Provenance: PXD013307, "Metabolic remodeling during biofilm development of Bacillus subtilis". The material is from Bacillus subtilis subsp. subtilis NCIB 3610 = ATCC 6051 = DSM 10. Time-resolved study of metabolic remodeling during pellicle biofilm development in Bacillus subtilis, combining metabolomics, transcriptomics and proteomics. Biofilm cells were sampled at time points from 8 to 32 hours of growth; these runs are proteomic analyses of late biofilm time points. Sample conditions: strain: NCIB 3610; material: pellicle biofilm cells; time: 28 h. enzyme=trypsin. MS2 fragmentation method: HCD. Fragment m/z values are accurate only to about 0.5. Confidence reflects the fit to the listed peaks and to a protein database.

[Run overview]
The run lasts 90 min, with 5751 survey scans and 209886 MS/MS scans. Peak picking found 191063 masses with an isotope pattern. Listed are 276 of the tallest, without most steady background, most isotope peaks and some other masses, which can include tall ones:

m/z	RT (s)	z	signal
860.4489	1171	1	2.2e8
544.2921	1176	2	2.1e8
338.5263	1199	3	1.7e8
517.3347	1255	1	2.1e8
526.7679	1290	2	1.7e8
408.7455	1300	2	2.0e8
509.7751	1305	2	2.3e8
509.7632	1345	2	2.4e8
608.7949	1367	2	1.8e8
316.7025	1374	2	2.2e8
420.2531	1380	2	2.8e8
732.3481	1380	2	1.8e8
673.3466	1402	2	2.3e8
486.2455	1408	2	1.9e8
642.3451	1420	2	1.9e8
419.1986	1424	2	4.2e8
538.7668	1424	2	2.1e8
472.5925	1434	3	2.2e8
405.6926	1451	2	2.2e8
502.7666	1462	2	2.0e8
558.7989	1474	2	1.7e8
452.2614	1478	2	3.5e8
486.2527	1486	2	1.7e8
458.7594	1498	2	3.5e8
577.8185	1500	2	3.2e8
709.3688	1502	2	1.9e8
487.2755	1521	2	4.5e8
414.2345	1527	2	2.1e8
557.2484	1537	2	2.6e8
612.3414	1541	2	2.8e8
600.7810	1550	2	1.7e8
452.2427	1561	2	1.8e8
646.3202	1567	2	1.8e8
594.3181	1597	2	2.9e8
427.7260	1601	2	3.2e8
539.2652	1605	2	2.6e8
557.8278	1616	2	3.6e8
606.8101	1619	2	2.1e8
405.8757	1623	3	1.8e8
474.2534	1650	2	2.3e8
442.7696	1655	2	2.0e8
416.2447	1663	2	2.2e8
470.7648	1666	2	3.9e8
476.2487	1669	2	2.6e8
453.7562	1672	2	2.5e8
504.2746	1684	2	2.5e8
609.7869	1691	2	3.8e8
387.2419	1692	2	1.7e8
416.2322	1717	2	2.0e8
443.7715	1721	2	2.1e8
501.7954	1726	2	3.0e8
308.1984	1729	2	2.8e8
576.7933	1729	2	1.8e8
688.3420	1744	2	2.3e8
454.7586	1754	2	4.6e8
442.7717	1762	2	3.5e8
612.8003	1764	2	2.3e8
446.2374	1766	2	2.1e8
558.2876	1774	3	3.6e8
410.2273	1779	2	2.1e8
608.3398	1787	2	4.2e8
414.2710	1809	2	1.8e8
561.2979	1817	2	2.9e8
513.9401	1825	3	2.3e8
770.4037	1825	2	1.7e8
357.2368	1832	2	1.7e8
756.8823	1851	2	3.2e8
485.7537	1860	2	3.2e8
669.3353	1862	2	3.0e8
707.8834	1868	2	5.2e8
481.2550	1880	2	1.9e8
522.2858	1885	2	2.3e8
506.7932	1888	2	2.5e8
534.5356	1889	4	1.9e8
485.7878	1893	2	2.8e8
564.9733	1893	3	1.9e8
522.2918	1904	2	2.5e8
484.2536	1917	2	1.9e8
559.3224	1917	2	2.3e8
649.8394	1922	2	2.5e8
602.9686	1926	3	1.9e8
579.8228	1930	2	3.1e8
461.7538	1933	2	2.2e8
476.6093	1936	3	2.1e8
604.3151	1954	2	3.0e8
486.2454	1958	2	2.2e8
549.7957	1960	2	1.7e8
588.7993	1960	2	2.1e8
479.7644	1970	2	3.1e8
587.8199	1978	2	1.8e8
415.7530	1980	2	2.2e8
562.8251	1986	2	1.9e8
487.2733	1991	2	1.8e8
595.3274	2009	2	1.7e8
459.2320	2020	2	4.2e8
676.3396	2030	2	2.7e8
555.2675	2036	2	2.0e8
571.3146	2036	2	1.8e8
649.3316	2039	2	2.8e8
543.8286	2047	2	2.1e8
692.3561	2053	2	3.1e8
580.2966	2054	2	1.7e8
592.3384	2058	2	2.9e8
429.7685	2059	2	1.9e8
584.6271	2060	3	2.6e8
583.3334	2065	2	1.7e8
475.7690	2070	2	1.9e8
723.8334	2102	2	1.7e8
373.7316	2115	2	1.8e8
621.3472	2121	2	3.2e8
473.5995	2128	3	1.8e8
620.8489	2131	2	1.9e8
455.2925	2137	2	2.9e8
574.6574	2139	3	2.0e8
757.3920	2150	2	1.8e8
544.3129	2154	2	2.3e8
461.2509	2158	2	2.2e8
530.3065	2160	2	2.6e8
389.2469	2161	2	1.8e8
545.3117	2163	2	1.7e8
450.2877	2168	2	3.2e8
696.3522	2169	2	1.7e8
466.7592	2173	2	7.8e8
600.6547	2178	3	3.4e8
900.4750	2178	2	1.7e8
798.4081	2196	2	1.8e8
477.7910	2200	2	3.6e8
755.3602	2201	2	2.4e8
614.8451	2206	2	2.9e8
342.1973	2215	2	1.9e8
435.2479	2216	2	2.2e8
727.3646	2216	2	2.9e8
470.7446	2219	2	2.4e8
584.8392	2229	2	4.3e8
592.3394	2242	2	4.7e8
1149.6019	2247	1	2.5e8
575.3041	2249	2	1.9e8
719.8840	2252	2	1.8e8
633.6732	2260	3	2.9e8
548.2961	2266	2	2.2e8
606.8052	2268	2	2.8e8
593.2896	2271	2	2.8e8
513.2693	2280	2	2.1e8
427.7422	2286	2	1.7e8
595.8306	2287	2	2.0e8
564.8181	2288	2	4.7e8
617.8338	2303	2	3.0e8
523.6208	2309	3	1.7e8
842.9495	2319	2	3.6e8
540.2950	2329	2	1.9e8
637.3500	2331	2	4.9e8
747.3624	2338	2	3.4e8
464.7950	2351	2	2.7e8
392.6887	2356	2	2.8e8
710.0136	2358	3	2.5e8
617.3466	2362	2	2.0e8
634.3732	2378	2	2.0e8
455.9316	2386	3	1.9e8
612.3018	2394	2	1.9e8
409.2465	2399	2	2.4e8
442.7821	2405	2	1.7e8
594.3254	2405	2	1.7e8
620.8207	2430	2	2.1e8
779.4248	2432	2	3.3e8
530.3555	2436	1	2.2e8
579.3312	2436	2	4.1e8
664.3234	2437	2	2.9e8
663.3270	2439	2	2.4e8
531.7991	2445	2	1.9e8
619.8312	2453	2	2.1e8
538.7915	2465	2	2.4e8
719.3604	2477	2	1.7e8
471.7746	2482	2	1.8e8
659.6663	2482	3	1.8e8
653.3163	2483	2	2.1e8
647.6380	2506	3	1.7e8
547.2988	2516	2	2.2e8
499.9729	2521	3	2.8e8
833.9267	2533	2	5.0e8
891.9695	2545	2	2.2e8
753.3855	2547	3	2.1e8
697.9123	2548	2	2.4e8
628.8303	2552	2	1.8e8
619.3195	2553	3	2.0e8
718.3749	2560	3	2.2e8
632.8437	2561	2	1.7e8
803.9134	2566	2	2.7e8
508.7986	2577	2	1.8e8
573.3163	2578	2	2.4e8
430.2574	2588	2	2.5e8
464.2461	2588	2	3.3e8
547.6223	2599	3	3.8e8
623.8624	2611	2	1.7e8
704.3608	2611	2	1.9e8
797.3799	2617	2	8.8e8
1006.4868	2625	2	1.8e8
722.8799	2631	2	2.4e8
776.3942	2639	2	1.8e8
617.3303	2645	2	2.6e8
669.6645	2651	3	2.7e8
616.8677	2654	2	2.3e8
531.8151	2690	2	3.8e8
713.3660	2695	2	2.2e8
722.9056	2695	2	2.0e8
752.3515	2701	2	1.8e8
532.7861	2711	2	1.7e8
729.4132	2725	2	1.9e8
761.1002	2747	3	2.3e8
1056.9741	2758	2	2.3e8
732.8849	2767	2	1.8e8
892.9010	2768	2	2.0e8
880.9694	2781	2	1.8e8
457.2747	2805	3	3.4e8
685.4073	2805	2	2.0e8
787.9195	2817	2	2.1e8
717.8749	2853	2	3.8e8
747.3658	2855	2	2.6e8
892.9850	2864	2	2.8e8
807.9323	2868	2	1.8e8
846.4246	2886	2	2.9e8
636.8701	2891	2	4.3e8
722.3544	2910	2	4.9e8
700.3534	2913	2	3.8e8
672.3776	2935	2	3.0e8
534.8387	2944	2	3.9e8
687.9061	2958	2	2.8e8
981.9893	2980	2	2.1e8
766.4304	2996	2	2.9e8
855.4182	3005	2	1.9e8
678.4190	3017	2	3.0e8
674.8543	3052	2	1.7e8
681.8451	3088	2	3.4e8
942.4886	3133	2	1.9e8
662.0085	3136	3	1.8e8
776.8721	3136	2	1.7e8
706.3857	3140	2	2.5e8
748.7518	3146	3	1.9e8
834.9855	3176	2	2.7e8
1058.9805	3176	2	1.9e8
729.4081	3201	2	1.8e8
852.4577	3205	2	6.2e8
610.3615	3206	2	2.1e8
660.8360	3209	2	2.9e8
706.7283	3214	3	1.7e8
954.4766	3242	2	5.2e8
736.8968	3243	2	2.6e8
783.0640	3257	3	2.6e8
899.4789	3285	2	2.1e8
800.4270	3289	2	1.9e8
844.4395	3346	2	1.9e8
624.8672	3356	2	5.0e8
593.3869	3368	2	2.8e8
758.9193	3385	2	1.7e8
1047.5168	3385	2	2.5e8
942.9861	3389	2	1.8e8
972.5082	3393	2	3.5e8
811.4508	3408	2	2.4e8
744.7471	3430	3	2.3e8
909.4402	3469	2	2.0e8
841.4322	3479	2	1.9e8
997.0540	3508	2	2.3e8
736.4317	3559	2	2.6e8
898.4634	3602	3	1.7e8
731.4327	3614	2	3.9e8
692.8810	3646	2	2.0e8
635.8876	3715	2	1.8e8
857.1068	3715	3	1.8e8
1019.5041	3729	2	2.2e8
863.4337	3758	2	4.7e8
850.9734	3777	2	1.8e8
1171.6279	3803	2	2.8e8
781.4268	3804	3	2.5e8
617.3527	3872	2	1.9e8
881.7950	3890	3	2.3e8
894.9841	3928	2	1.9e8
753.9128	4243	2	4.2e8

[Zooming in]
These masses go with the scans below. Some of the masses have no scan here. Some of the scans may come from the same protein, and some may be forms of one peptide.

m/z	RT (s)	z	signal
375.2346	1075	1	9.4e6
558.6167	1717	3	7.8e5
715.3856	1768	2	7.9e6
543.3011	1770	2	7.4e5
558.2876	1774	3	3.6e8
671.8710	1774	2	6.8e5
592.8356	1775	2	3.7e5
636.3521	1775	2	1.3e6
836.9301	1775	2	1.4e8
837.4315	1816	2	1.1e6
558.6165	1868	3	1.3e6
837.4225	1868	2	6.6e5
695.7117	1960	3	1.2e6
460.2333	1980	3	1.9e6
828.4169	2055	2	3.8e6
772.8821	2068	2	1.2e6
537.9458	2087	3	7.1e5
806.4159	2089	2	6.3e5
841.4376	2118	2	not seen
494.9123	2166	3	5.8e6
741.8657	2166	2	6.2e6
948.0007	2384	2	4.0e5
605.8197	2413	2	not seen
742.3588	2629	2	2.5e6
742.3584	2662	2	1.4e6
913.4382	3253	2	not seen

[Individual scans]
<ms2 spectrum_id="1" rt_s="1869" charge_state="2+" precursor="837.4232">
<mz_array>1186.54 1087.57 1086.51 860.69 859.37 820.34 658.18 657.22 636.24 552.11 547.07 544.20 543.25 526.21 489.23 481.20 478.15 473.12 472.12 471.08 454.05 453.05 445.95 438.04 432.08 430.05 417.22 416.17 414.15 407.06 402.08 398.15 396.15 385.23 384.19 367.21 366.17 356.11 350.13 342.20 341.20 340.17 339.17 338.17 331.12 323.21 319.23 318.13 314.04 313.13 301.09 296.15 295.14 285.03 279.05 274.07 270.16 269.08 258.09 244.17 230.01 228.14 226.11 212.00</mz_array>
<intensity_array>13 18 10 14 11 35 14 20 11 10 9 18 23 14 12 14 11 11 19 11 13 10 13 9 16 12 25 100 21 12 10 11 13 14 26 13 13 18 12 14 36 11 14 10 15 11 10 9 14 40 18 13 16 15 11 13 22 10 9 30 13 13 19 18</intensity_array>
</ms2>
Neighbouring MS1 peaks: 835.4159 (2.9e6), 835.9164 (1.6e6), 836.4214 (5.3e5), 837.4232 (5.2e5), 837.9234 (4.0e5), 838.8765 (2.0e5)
Rank 1: ENSASVNLSN[+0.9840]LKPGDK
Estimated probability: 0.90
Source protein: Major biofilm matrix component (tasA, P54507)
Fragment assignments:
416.17,y4
313.13,b3-H2O
244.17,b2
384.19,b4-H2O
417.22,y4 isotope
657.22,y6
472.12,b5-NH3
226.11,b2-H2O
301.09,y3-H2O
331.12,b3
489.23,b5
471.08,b5-H2O
859.37,y8
398.15,y4-H2O
1086.51,y10
402.08,b4
319.23,y3

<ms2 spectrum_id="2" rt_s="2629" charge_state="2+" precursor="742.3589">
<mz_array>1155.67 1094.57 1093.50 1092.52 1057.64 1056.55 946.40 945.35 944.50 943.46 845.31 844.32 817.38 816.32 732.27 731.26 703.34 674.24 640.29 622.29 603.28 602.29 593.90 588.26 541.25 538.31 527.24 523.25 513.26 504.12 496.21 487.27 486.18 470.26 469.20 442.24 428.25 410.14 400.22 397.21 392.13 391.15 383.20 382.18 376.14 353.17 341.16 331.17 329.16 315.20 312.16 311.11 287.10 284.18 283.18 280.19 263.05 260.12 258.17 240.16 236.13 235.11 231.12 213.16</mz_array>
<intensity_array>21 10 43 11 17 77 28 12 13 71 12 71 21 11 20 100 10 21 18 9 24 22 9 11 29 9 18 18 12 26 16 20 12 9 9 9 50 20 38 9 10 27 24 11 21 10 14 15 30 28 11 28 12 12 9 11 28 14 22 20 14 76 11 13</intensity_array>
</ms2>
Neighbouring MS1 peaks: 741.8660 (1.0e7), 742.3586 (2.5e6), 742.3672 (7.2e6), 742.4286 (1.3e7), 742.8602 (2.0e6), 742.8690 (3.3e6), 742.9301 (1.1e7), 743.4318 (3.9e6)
Rank 1: DFQFENN[+0.9840]GSLAIK
Estimated probability: 0.98
Source protein: Major biofilm matrix component (tasA, P54507)
Fragment assignments:
235.11,a2
1093.50,y10
400.22,y8-H2O 2+
263.05,b2
946.40,y9
391.15,b3
817.38,y8
331.17,y3
260.12,y2
513.26,y5-H2O
588.26,y6
1094.57,y10 isotope
703.34,y7
538.31,b4 or y10-H2O 2+

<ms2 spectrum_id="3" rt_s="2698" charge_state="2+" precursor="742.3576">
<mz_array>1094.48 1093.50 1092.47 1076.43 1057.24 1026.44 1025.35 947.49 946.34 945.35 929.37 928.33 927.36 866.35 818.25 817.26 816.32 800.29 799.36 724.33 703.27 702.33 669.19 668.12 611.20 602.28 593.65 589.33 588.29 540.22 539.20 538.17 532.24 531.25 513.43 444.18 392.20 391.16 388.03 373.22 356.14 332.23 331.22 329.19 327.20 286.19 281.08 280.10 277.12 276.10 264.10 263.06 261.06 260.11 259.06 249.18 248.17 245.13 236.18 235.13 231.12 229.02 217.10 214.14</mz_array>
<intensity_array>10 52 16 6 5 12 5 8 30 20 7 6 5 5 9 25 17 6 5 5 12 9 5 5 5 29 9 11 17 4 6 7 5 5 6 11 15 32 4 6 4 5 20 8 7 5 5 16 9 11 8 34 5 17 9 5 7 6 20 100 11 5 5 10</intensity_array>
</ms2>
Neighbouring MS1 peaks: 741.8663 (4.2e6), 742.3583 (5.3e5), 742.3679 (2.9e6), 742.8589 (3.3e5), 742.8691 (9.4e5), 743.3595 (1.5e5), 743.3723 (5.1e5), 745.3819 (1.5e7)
The same precursor as scan 2. The peaks in common include scan 2's b3, y2, y3, y6, y7, y8, y9 and y10.
Rank 1: DFQFENN[+0.9840]GSLAIK
Estimated probability: 0.80
Not ruled out: DFQFEN[+0.9840]NGSLAIK (0.10); DFQ[+0.9840]FENNGSLAIK (0.05)
The site of the modification is ambiguous.
Source protein: Major biofilm matrix component (tasA, P54507)
Fragment assignments (best match):
235.13,a2
1093.50,y10
263.06,b2
391.16,b3
946.34,y9
602.28,y11-H2O 2+
817.26,y8
331.22,y3
588.29,y6
260.11,y2
703.27,y7
444.18,y4
1094.48,y10 isotope
818.25,y8 isotope
947.49,y9 isotope
538.17,b4
929.37,y9-NH3
373.22,b3-H2O
800.29,y8-NH3
928.33,y9-H2O
245.13,b2-H2O
1076.43,y10-NH3
531.25,y5
799.36,y8-H2O
611.20,y11 2+

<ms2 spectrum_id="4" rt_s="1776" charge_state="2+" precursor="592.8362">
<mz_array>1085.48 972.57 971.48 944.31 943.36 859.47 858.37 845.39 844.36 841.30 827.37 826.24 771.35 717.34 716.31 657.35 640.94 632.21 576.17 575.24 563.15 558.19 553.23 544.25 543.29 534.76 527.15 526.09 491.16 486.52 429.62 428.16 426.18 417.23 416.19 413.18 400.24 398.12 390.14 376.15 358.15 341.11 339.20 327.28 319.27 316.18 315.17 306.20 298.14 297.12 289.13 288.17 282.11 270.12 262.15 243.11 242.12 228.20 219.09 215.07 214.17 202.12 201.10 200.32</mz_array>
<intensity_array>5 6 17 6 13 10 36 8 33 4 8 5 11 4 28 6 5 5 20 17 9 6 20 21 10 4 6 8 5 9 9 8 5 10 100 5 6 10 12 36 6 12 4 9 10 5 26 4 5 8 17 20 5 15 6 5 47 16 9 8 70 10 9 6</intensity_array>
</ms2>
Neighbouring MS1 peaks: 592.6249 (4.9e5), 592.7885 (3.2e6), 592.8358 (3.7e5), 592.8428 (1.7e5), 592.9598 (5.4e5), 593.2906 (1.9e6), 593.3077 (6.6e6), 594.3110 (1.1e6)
Rank 1: VNLSNLKPGDK
Estimated probability: 0.99
Source protein: Major biofilm matrix component (tasA, P54507)
Fragment assignments:
416.19,y4
214.17,b2
858.37,y8
544.25,y5
971.48,y9
771.35,y7
543.29,y10 2+
398.12,y4-H2O
859.47,y8 isotope
417.23,y4 isotope
486.52,y9 2+
327.28,b3
429.62,y8 2+
657.35,y6
262.15,y2
972.57,y9 isotope
1085.48,y10
841.30,y8-NH3

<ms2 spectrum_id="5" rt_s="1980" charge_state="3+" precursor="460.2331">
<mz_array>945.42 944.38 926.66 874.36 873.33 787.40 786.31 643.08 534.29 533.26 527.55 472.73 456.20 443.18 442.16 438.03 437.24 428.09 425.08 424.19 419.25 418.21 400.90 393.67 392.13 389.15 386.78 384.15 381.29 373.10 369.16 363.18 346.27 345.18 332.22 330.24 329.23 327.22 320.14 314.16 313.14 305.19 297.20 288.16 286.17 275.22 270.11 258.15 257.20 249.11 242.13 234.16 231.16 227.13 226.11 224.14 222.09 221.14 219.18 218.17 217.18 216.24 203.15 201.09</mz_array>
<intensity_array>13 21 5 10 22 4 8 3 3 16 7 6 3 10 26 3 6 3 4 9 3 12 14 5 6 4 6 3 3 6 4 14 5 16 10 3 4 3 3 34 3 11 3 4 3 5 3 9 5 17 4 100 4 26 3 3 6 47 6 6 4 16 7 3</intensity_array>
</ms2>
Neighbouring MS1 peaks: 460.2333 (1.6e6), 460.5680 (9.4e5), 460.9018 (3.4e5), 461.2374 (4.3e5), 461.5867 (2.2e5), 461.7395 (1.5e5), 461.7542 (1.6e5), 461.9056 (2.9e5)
Rank 1: DATFASGT[-18.0106]LDLSAK
Estimated probability: 0.80
Not ruled out: DATFASGTLD[-18.0106]LSAK (0.05); anything else (0.15)
The site of the modification is ambiguous.
Source protein: Major biofilm matrix component (tasA, P54507)
Fragment assignments (best match):
873.33,y9
944.38,y10
533.26,y5
945.42,y10 isotope
418.21,y4
305.19,y3
874.36,y9 isotope
424.19,b9 2+
786.31,y8
437.24,y9 2+
218.17,y2
393.67,y8 2+
787.40,y8 isotope
534.29,y5 isotope
201.09,y2-NH3
419.25,y4 isotope

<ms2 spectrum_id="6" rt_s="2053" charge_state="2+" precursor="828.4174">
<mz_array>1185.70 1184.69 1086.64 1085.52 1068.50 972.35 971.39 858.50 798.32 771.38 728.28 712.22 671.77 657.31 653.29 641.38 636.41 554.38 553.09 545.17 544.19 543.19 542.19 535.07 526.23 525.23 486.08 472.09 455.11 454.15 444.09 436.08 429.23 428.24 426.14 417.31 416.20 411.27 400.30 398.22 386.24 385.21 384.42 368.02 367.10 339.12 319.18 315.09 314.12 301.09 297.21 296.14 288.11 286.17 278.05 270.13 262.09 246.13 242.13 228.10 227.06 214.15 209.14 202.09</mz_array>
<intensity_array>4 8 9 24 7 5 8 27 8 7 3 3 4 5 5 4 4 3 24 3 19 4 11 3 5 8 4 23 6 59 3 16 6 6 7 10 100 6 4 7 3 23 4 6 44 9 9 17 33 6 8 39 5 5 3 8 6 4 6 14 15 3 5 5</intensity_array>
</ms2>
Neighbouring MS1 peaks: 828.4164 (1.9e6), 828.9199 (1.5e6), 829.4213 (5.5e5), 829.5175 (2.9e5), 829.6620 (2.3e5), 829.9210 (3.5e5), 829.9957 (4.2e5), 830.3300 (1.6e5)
Against scan 4, the neutral mass is about 471.16 Da heavier. The peaks in common include scan 4's y2, y4, y5, y7, y8 and y10. Shifted by that mass: that scan's b3 to 798.32 (b8 here).
Rank 1: EN[-17.0265]SASVNLSNLKPGDK
Estimated probability: 0.75
Not ruled out: anything else (0.25)
Source protein: Major biofilm matrix component (tasA, P54507), if the peptide is right
Fragment assignments:
416.20,y4
454.15,b5-H2O
367.10,b4-H2O
296.14,b3-H2O
314.12,b3
858.50,y8
1085.52,y10
553.09,b6-H2O
385.21,b4
472.09,b5
544.19,y5
227.06,b2
417.31,y4 isotope
1086.64,y10 isotope
319.18,y3
1184.69,y11
971.39,a10
798.32,b8
771.38,y7
398.22,y4-H2O
1068.50,y10-NH3
262.09,y2
301.09,y3-H2O
209.14,b2-H2O
286.17,a3
636.41,y12 2+
1185.70,y11 isotope
386.24,b4 isotope
545.17,y5 isotope
444.09,a5

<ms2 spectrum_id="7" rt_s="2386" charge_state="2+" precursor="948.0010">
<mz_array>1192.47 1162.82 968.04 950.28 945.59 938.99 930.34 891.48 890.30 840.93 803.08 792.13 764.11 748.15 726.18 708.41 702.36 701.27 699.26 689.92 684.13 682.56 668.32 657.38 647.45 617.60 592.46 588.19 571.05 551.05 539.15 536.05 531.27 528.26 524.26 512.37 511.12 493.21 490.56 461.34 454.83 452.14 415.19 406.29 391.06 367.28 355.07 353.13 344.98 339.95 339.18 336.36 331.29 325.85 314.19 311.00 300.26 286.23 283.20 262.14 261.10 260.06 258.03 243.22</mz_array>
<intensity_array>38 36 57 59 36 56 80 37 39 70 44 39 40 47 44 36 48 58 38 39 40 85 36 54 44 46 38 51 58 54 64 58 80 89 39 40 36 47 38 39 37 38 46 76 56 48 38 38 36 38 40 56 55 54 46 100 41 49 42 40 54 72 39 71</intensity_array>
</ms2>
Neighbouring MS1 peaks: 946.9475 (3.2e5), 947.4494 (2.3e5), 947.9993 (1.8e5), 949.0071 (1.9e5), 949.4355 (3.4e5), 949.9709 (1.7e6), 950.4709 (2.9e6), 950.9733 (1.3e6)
Against scan 2, the neutral mass is about 411.28 Da heavier. The peaks in common include that scan's y2, y3 and y6.
Rank 1: LTK[+70.0419]DFQFENNGSLAIK
Estimated probability: 0.85
Not ruled out: anything else (0.15)
Source protein: Major biofilm matrix component (tasA, P54507)
Fragment assignments:
528.26,b4
531.27,y5
260.06,y2
840.93,y14 2+
950.28,b7
938.99,parent-H2O 2+
331.29,y3
588.19,y6
945.59,y9

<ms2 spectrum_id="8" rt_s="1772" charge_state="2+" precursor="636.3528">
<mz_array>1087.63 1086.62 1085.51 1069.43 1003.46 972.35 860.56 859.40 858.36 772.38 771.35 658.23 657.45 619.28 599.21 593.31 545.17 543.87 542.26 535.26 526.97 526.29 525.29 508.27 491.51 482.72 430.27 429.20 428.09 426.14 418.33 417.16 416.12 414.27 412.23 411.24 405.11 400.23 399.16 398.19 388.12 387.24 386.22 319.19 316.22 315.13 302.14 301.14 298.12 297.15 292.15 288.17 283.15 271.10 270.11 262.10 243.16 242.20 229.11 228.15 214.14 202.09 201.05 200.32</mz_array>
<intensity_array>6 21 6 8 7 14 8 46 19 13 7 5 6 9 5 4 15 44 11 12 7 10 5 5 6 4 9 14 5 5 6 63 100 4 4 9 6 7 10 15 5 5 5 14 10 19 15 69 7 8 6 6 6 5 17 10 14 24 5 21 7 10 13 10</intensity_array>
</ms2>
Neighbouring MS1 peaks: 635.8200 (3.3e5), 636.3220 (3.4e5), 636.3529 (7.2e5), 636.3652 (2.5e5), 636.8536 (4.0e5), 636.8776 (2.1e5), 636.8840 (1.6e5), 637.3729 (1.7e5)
Compared with scan 4, the neutral mass is about 87.03 Da heavier. The two peak together, so the shorter may have broken off the longer in the ion source. Shared peaks include scan 4's y2, y4, y6, y7, y8 and y10. Moved by the same mass: scan 4's b2 to 301.14 (b3 here), b3 to 414.27 (b4 here).
Rank 1: SVNLSNLKPGDK
Estimated probability: 0.99
Source protein: Major biofilm matrix component (tasA, P54507)
Fragment assignments:
416.12,y4
301.14,b3
858.36,y8
398.19,y4-H2O
319.19,y3
526.29,y5-H2O
262.10,y2
771.35,y7
283.15,b3-H2O
657.45,y6
1085.51,y10
414.27,b4

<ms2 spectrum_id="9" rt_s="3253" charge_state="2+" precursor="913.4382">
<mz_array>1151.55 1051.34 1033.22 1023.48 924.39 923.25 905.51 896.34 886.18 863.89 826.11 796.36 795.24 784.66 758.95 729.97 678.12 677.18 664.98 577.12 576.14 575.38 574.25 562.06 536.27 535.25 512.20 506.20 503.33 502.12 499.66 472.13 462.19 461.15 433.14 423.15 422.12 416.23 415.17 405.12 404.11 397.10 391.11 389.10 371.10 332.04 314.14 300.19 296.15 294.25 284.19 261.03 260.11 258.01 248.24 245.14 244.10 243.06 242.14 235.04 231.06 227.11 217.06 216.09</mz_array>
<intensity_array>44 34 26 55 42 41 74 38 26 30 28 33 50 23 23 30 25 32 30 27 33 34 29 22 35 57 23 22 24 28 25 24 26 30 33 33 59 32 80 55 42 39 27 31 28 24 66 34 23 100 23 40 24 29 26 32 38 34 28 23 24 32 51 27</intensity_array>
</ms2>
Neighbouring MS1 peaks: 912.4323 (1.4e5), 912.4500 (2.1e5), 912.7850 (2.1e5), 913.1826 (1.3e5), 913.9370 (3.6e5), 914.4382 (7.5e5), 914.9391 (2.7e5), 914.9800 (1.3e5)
Rank 1: TPTDFDQVQMQIQFK
Estimated probability: 0.70
Not ruled out: anything else (0.30)
Source protein: a variant or close relative of Major biofilm matrix component (tasA, P54507), if the peptide is right
Fragment assignments:
294.25,y2
415.17,b4
422.12,y3
535.25,y4
397.10,b4-H2O
575.38,y9 2+
300.19,b3
677.18,b6
562.06,b5

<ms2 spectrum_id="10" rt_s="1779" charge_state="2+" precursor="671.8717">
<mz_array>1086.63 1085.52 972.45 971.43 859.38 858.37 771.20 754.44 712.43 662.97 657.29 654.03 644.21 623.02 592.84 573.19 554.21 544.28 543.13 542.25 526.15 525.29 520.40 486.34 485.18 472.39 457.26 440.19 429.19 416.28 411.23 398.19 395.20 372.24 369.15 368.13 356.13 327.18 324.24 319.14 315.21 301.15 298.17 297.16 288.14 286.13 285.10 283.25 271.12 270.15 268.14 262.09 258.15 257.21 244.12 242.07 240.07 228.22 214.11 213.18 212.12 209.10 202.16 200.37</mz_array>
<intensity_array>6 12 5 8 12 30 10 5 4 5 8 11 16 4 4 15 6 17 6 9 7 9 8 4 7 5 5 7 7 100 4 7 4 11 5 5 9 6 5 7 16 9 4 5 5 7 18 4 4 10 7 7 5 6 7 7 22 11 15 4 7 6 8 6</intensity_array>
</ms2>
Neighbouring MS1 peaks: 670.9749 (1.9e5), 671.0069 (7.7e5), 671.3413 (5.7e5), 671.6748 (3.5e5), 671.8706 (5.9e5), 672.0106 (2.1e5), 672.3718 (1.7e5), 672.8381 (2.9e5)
Against scan 8, the neutral mass is about 71.04 Da heavier. The two peak together, so the shorter may have broken off the longer in the ion source. Recurring here: that scan's y2, y3, y4, y6, y8 and y10. Shifted by that mass: scan 8's b3 to 372.24 (b4 here), b4 to 485.18 (b5 here).
Rank 1: ASVNLSNLKPGDK
Estimated probability: 0.99
Source protein: Major biofilm matrix component (tasA, P54507)
Fragment assignments:
416.28,y4
858.37,y8
240.07,b3-H2O
544.28,y5
859.38,y8 isotope
1085.52,y10
372.24,b4
301.15,y3-H2O
657.29,y6
971.43,y9
262.09,y2
319.14,y3
244.12,y2-H2O
485.18,b5
398.19,y4-H2O
1086.63,y10 isotope
554.21,b6-H2O
457.26,a5
754.44,y7-NH3
972.45,y9 isotope
592.84,y11 2+

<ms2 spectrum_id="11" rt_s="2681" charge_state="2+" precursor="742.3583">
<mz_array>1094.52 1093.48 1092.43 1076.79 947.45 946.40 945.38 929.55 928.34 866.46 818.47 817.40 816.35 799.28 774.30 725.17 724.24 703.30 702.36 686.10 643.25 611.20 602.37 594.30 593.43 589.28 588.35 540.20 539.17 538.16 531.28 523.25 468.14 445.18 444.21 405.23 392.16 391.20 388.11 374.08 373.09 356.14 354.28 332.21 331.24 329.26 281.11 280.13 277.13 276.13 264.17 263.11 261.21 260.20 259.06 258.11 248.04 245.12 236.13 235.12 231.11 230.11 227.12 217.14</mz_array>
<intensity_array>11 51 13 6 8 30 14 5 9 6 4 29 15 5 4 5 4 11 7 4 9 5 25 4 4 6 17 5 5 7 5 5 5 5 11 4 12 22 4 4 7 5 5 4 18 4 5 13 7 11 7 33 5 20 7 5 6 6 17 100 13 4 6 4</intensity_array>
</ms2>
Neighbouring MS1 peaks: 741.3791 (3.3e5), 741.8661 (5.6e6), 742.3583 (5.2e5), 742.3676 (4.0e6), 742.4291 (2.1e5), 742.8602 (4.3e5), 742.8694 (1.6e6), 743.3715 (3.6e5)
The same precursor as scan 2. Shared peaks include that scan's b3, y2, y3, y6, y7, y8, y9 and y10.
Rank 1: DFQFENN[+0.9840]GSLAIK
Estimated probability: 0.85
Not ruled out: DFQFEN[+0.9840]NGSLAIK (0.10)
The site of the modification is ambiguous.
Source protein: Major biofilm matrix component (tasA, P54507)
Fragment assignments (best match):
235.12,a2
1093.48,y10
263.11,b2
946.40,y9
817.40,y8
602.37,y11-H2O 2+
391.20,b3
260.20,y2
331.24,y3
588.35,y6
444.21,y4
703.30,y7
1094.52,y10 isotope
947.45,y9 isotope
373.09,b3-H2O
538.16,b4
245.12,b2-H2O
589.28,y6 isotope
531.28,y5
818.47,y8 isotope

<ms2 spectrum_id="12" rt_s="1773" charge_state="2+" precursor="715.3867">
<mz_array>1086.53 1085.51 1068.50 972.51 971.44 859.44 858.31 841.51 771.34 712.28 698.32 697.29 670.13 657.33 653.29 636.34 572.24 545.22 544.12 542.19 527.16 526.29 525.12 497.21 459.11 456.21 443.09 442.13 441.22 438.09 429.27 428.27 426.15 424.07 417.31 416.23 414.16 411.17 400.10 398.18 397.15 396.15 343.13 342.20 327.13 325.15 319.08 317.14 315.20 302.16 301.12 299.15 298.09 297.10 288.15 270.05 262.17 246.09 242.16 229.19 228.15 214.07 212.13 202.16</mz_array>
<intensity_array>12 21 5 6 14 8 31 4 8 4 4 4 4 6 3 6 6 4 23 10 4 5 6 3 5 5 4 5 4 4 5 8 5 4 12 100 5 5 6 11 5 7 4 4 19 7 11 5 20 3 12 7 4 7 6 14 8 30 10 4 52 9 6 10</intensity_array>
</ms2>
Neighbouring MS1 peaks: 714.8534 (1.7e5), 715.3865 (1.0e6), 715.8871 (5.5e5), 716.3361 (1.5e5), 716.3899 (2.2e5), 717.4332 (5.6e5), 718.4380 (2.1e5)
Compared with scan 10, this peptide measures about 87.03 Da heavier. Recurring here: scan 10's y2, y3, y4, y5, y6, y8, y9 and y10. Shifted by that mass, divided by the ion's charge: that scan's b4 to 459.11 (b5 here), b5 to 572.24 (b6 here), y11 2+ to 636.34 (y12 2+ here).
Rank 1: SASVNLSNLKPGDK
Estimated probability: 0.99
Source protein: Major biofilm matrix component (tasA, P54507)
Fragment assignments:
416.23,y4
228.15,b3-H2O
858.31,y8
246.09,b3
544.12,y5
1085.51,y10
327.13,b4-H2O
971.44,y9
301.12,y3-H2O
417.31,y4 isotope
1086.53,y10 isotope
398.18,y4-H2O
319.08,y3
262.17,y2
771.34,y7
859.44,y8 isotope
572.24,b6
636.34,y12 2+
657.33,y6
972.51,y9 isotope
317.14,a4
442.13,b5-NH3
1068.50,y10-NH3
459.11,b5
441.22,b5-H2O
545.22,y5 isotope

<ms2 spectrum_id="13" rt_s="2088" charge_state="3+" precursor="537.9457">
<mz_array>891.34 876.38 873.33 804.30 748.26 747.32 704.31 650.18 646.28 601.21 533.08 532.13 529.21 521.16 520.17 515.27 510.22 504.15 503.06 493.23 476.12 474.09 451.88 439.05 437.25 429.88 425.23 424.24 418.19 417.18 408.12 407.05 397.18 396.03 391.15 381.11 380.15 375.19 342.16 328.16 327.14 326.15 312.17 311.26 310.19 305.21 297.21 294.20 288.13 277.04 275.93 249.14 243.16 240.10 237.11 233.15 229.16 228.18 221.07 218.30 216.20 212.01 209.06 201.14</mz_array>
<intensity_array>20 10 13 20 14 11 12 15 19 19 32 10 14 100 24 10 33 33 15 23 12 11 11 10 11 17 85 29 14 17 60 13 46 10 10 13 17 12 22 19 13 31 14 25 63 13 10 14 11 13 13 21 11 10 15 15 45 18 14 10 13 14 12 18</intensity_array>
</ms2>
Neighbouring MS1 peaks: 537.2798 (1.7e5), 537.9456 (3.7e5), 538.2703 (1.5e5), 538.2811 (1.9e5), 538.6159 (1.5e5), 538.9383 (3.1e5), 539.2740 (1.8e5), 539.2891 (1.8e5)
Rank 1: SKDATFASGTLDLSAK
Estimated probability: 0.99
Source protein: Major biofilm matrix component (tasA, P54507)
Fragment assignments:
533.08,y5
326.15,b6 2+
804.30,y8
891.34,y9
646.28,y6
650.18,b6
503.06,b5
305.21,y3
747.32,y7

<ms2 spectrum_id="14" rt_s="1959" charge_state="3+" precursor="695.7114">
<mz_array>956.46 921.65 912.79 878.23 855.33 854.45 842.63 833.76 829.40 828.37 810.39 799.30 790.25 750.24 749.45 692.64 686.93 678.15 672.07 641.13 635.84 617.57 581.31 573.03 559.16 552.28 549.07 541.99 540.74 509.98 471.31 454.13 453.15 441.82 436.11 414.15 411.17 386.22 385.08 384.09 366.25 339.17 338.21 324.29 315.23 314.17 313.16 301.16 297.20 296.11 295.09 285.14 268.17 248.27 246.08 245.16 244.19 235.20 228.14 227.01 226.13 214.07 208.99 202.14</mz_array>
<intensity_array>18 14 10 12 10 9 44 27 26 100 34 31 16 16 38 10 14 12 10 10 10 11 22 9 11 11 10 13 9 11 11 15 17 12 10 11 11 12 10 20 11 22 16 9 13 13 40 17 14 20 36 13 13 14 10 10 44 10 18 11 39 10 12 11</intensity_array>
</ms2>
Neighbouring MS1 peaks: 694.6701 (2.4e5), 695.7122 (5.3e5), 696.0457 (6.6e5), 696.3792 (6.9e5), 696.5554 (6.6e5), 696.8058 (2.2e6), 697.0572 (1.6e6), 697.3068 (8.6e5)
Rank 1: ENSASVNLSNLKPGDK[+70.0419]LTK
Estimated probability: 0.80
Not ruled out: anything else (0.20)
Source protein: Major biofilm matrix component (tasA, P54507), if the peptide is right
Fragment assignments:
828.37,y7
842.63,y15 2+
244.19,b2
749.45,y13 2+
810.39,y7-H2O
799.30,y14 2+
829.40,y7 isotope
384.09,b4-H2O
956.46,y8
921.65,y17 2+
248.27,y2
878.23,y16 2+
559.16,y4
692.64,y12 2+
635.84,y11 2+

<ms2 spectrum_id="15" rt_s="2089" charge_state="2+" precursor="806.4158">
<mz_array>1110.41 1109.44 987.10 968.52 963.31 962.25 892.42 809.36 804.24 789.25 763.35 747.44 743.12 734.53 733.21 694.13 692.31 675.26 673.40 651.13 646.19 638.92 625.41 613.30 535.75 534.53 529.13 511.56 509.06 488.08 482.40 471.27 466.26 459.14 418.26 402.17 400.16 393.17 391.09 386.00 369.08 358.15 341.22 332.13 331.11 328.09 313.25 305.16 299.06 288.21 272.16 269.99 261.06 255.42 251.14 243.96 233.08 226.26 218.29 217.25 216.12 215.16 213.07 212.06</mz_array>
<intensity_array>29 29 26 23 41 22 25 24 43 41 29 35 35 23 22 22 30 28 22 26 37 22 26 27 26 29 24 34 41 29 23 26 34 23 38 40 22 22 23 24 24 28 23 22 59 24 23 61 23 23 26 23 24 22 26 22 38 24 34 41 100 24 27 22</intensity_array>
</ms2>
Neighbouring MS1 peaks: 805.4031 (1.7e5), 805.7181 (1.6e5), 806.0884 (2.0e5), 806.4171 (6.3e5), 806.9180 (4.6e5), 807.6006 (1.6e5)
The same neutral mass as scan 13, in a different charge state and at about the same time. Shared peaks include scan 13's y3, y6, y7 and y8.
Rank 1: SKDATFASGTLDLSAK
Estimated probability: 0.99
Source protein: Major biofilm matrix component (tasA, P54507)
Fragment assignments:
216.12,b2
305.16,y3
331.11,b3
804.24,y8
402.17,b4
418.26,y4
646.19,y6
747.44,y7
1109.44,y11

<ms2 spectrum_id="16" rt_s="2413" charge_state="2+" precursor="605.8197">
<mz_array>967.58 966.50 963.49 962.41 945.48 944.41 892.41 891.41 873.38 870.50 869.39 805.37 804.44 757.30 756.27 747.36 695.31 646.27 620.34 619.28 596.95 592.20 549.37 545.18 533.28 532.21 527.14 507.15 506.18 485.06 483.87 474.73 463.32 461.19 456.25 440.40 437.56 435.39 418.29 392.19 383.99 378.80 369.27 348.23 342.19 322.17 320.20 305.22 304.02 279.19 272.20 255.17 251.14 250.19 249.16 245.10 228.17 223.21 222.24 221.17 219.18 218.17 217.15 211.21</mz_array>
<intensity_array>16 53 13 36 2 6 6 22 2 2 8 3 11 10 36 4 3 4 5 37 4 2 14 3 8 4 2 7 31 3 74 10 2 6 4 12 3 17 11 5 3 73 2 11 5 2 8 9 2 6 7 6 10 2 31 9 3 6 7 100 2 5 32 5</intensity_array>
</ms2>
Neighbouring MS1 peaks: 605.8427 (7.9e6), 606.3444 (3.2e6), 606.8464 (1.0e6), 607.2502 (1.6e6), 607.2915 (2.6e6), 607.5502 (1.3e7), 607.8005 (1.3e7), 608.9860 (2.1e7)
Compared with scan 13, the neutral mass is about 401.19 Da lighter. Recurring here: scan 13's y3, y5, y7, y8 and y9. Shifted by that mass: scan 13's b6 to 249.16 (b2 here).
Rank 1: TFASGTLDLSAK
Estimated probability: 0.99
Source protein: Major biofilm matrix component (tasA, P54507)
Fragment assignments:
221.17,a2
962.41,y10
249.16,b2
891.41,y9
963.49,y10 isotope
418.29,y4
804.44,y8
305.22,y3
533.28,y5
320.20,b3
892.41,y9 isotope
218.17,y2
747.36,y7
805.37,y8 isotope
873.38,y9-H2O

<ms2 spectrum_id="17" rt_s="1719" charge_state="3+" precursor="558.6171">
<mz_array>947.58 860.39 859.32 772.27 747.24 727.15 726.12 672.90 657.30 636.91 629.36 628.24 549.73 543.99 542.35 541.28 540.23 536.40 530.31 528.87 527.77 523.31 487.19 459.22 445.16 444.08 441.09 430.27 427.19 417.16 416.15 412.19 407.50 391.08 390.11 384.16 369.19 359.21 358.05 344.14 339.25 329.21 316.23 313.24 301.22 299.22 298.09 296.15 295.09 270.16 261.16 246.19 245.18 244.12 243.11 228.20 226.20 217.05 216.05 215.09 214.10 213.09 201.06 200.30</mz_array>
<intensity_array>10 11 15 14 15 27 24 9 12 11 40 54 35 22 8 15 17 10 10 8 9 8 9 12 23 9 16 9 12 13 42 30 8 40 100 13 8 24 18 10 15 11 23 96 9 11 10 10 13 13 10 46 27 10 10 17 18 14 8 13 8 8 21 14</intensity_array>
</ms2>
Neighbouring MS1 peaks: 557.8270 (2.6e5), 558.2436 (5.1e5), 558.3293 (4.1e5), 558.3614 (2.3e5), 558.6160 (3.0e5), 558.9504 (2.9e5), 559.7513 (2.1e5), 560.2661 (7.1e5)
The same neutral mass as scan 1, in a different charge state, but 2 min earlier. Recurring here: that scan's y4, y6 and y8.
Rank 1: ENSASVNLSN[+0.9840]LKPGDK
Estimated probability: 0.98
Source protein: Major biofilm matrix component (tasA, P54507)
Fragment assignments:
416.15,y4
543.99,y10 2+ or y5
859.32,y8
772.27,y7
417.16,y4 isotope
657.30,y6
636.91,y12 2+
430.27,y8 2+

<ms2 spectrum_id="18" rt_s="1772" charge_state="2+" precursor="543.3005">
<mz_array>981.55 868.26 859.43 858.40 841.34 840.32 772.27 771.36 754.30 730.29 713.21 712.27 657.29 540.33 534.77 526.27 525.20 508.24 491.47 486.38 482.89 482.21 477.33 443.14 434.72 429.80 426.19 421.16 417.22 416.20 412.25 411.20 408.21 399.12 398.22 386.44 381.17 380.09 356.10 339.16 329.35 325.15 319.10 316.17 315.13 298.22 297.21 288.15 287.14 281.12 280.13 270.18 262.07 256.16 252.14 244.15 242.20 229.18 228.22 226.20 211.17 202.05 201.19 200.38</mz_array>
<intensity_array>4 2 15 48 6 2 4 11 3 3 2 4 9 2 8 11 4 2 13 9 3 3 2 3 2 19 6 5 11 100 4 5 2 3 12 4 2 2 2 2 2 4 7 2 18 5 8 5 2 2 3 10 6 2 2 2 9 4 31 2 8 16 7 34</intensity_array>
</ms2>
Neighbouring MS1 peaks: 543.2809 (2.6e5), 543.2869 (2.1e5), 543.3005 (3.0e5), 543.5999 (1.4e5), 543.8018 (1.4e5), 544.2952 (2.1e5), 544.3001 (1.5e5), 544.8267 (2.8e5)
Compared with scan 4, this peptide measures about 99.07 Da lighter. The peaks in common include that scan's y2, y4, y6, y7, y8, y8 2+ and y9 2+. Shifted by that mass: scan 4's b3 to 228.22 (b2 here).
Rank 1: NLSNLKPGDK
Estimated probability: 0.99
Source protein: Major biofilm matrix component (tasA, P54507)
Fragment assignments:
416.20,y4
858.40,y8
228.22,b2
429.80,y8 2+
315.13,b3
859.43,y8 isotope
398.22,y4-H2O
417.22,y4 isotope
526.27,y5-H2O
771.36,y7
657.29,y6
486.38,y9 2+
211.17,b2-NH3
297.21,b3-H2O
319.10,y3
841.34,y8-NH3
262.07,y2
411.20,b4-H2O
525.20,b5-NH3
772.27,y7 isotope
754.30,y7-NH3
840.32,y8-H2O
244.15,y2-H2O
287.14,a3

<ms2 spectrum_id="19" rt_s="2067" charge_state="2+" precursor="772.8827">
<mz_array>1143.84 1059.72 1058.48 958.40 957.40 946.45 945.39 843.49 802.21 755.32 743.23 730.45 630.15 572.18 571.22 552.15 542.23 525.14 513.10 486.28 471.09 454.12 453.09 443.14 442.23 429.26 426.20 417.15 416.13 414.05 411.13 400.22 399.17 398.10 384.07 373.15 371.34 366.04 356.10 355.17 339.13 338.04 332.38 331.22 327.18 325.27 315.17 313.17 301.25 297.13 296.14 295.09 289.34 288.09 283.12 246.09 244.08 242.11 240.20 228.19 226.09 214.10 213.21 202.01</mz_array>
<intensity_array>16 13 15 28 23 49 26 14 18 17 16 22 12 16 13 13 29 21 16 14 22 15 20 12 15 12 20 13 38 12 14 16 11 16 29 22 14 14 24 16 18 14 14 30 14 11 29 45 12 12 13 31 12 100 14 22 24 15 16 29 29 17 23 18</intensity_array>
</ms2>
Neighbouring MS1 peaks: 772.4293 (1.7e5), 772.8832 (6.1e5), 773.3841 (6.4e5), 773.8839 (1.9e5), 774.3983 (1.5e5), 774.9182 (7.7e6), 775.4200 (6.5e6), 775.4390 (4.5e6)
Compared with scan 1, the neutral mass is about 129.08 Da lighter. Recurring here: scan 1's b2 and b3. Moved by the same mass: scan 1's y8 to 730.45 (y7 here), y10 to 957.40 (y9 here).
Rank 1: ENSASVNLSNLKPGD
Estimated probability: 0.99
Source protein: Major biofilm matrix component (tasA, P54507)
Fragment assignments:
288.09,y3
313.17,b3-H2O
416.13,y4
331.22,b3
384.07,b4-H2O
226.09,b2-H2O
244.08,b2
957.40,y9
730.45,y7
471.09,b5-H2O
843.49,y8
417.15,y4 isotope
571.22,b6-NH3

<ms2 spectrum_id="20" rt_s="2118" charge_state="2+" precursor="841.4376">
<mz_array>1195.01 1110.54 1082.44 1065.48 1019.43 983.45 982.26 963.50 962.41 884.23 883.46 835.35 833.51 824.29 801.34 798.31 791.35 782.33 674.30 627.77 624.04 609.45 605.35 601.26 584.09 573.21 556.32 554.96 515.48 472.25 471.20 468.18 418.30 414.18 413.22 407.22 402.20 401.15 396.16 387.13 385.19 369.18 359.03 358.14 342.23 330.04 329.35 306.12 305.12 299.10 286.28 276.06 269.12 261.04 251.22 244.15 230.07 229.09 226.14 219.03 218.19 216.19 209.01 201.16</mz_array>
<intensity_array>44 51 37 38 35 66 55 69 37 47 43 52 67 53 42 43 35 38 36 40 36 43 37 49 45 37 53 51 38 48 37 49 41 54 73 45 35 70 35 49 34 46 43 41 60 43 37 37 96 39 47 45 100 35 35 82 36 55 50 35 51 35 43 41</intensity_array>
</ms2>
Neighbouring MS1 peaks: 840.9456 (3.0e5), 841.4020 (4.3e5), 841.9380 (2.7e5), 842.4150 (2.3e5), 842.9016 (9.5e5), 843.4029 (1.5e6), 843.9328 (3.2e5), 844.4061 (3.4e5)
Relative to scan 15, the neutral mass is about 70.04 Da heavier. Recurring here: that scan's y3 and y4. Moved by the same mass: that scan's b2 to 286.28, b3 to 401.15, b4 to 472.25.
Rank 1: SK[+70.0419]DATFASGTLDLSAK
Estimated probability: 0.85
Not ruled out: anything else (0.15)
Source protein: Major biofilm matrix component (tasA, P54507)
Fragment assignments:
305.12,y3
401.15,b3
218.19,y2
472.25,b4
286.28,b2
418.30,y4
573.21,b5
962.41,y10
791.35,b7

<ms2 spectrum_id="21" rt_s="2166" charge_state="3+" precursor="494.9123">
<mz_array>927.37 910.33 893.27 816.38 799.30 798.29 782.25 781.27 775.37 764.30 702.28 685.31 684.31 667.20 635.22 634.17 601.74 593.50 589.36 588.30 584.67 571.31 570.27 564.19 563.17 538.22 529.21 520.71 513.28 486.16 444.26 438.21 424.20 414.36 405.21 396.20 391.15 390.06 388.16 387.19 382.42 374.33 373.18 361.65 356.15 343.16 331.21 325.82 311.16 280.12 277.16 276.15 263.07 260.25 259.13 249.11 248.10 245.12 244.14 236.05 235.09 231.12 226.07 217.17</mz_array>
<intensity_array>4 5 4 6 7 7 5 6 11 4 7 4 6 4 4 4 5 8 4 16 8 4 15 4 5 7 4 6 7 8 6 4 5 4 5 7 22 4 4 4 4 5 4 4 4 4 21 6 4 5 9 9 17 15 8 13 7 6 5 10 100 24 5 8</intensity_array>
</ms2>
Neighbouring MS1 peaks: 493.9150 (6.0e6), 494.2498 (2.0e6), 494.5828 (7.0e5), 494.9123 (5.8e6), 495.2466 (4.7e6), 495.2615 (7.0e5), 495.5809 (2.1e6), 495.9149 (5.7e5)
Compared with scan 11, the neutral mass is about 0.99 Da lighter. The peaks in common include scan 11's b2, b3, b4, y2, y3, y4 and y6.
Rank 1: DFQFENNGSLAIK
Estimated probability: 0.99
Source protein: Major biofilm matrix component (tasA, P54507)
Fragment assignments:
235.09,a2
391.15,b3
331.21,y3
263.07,b2
588.30,y6
260.25,y2
513.28,y5-H2O
538.22,b4
444.26,y4
781.27,b6
816.38,y8
589.36,y6 isotope
667.20,b5

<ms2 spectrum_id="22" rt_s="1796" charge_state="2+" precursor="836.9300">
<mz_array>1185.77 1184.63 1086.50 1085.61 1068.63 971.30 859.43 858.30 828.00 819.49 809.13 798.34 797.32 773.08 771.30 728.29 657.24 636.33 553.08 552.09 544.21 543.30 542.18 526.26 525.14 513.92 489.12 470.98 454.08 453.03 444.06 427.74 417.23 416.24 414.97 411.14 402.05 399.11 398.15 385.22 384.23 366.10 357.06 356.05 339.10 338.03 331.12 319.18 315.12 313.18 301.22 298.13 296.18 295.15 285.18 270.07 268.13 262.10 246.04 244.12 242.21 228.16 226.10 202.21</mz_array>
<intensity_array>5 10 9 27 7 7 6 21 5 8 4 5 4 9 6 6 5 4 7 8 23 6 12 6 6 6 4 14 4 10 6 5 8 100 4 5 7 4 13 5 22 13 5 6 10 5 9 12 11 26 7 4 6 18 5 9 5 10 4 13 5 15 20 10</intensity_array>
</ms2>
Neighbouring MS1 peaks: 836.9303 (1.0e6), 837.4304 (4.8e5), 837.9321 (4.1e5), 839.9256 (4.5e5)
Compared with scan 1, this peptide measures about 0.99 Da lighter. Shared peaks include that scan's b2, b3, b4, b5, y3 and y4.
Rank 1: ENSASVNLSNLKPGDK
Estimated probability: 0.99
Source protein: Major biofilm matrix component (tasA, P54507)
Fragment assignments:
416.24,y4
1085.61,y10
313.18,b3-H2O
544.21,y5
384.23,b4-H2O
226.10,b2-H2O
398.15,y4-H2O
244.12,b2
319.18,y3
1184.63,y11
262.10,y2
331.12,b3
1086.50,y10 isotope
417.23,y4 isotope
402.05,b4
301.22,y3-H2O
1068.63,y10-NH3
526.26,y5-H2O
771.30,y7
1185.77,y11 isotope
828.00,parent-H2O 2+
798.34,b8-NH3
797.32,b8-H2O
636.33,y12 2+
489.12,b5

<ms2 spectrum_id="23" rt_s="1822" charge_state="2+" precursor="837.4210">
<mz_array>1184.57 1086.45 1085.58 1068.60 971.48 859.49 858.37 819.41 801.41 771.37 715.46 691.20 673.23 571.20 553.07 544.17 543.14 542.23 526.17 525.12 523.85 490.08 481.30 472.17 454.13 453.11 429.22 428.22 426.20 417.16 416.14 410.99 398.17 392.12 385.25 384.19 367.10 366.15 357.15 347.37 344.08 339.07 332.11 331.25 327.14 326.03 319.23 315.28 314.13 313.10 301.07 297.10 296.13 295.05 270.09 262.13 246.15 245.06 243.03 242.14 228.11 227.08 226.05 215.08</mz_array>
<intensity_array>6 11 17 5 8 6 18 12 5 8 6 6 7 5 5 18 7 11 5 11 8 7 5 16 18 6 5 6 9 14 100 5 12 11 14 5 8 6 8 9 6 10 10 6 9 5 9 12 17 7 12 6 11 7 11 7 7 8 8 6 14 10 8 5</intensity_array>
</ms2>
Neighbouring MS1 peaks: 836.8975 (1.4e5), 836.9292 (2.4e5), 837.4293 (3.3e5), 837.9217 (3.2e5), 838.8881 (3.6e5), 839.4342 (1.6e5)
Compared with scan 22, this peptide measures about 0.98 Da heavier. Recurring here: scan 22's y2, y3, y4, y5, y7, y10 and y11.
Rank 1: EN[+0.9840]SASVNLSNLKPGDK
Estimated probability: 0.90
Source protein: Major biofilm matrix component (tasA, P54507)
Fragment assignments:
416.14,y4
544.17,y5
858.37,y8
314.13,b3-H2O
1085.58,y10
472.17,b5-H2O
228.11,b2-NH3
417.16,y4 isotope
398.17,y4-H2O
301.07,y3-H2O
1086.45,y10 isotope
227.08,b2-H2O
332.11,b3
319.23,y3
971.48,y9
245.06,b2
771.37,y7
490.08,b5
262.13,y2
859.49,y8 isotope
1184.57,y11
715.46,y14 2+
1068.60,y10-NH3
571.20,b6-H2O

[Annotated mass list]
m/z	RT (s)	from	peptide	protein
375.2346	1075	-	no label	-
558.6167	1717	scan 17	ENSASVNLSN[+0.9840]LKPGDK	tasA
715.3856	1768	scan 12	SASVNLSNLKPGDK	tasA
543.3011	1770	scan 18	NLSNLKPGDK	tasA
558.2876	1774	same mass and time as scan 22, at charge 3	ENSASVNLSNLKPGDK	tasA
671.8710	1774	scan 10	ASVNLSNLKPGDK	tasA
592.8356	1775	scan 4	VNLSNLKPGDK	tasA
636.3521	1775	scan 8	SVNLSNLKPGDK	tasA
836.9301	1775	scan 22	ENSASVNLSNLKPGDK	tasA
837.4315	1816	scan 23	EN[+0.9840]SASVNLSNLKPGDK	tasA
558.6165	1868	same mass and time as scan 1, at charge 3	ENSASVNLSN[+0.9840]LKPGDK	tasA
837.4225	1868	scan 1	ENSASVNLSN[+0.9840]LKPGDK	tasA
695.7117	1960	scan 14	ENSASVNLSNLKPGDK[+70.0419]LTK (uncertain)	tasA, if the peptide is right
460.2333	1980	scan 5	DATFASGT[-18.0106]LDLSAK (site uncertain)	tasA
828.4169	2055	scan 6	EN[-17.0265]SASVNLSNLKPGDK (uncertain)	tasA, if the peptide is right
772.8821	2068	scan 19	ENSASVNLSNLKPGD	tasA
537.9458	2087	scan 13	SKDATFASGTLDLSAK	tasA
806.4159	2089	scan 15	SKDATFASGTLDLSAK	tasA
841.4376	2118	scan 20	SK[+70.0419]DATFASGTLDLSAK	tasA
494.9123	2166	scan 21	DFQFENNGSLAIK	tasA
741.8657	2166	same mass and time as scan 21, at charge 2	DFQFENNGSLAIK	tasA
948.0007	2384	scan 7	LTK[+70.0419]DFQFENNGSLAIK	tasA
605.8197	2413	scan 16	TFASGTLDLSAK	tasA
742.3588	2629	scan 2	DFQFENN[+0.9840]GSLAIK	tasA
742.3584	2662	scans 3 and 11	DFQFENN[+0.9840]GSLAIK (site uncertain)	tasA
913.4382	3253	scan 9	TPTDFDQVQMQIQFK (uncertain)	a variant or close relative of tasA, if the peptide is right

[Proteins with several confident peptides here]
- Scans 1, 2, 3, 4, 5, 7, 8, 10, 11, 12, 13, 15, 16, 17, 18, 19, 20, 21, 22 and 23: 12 peptides of Major biofilm matrix component (tasA, P54507). These scans cover residues 34-81 of its 261 residues. Scans 6, 9 and 14 may belong here too.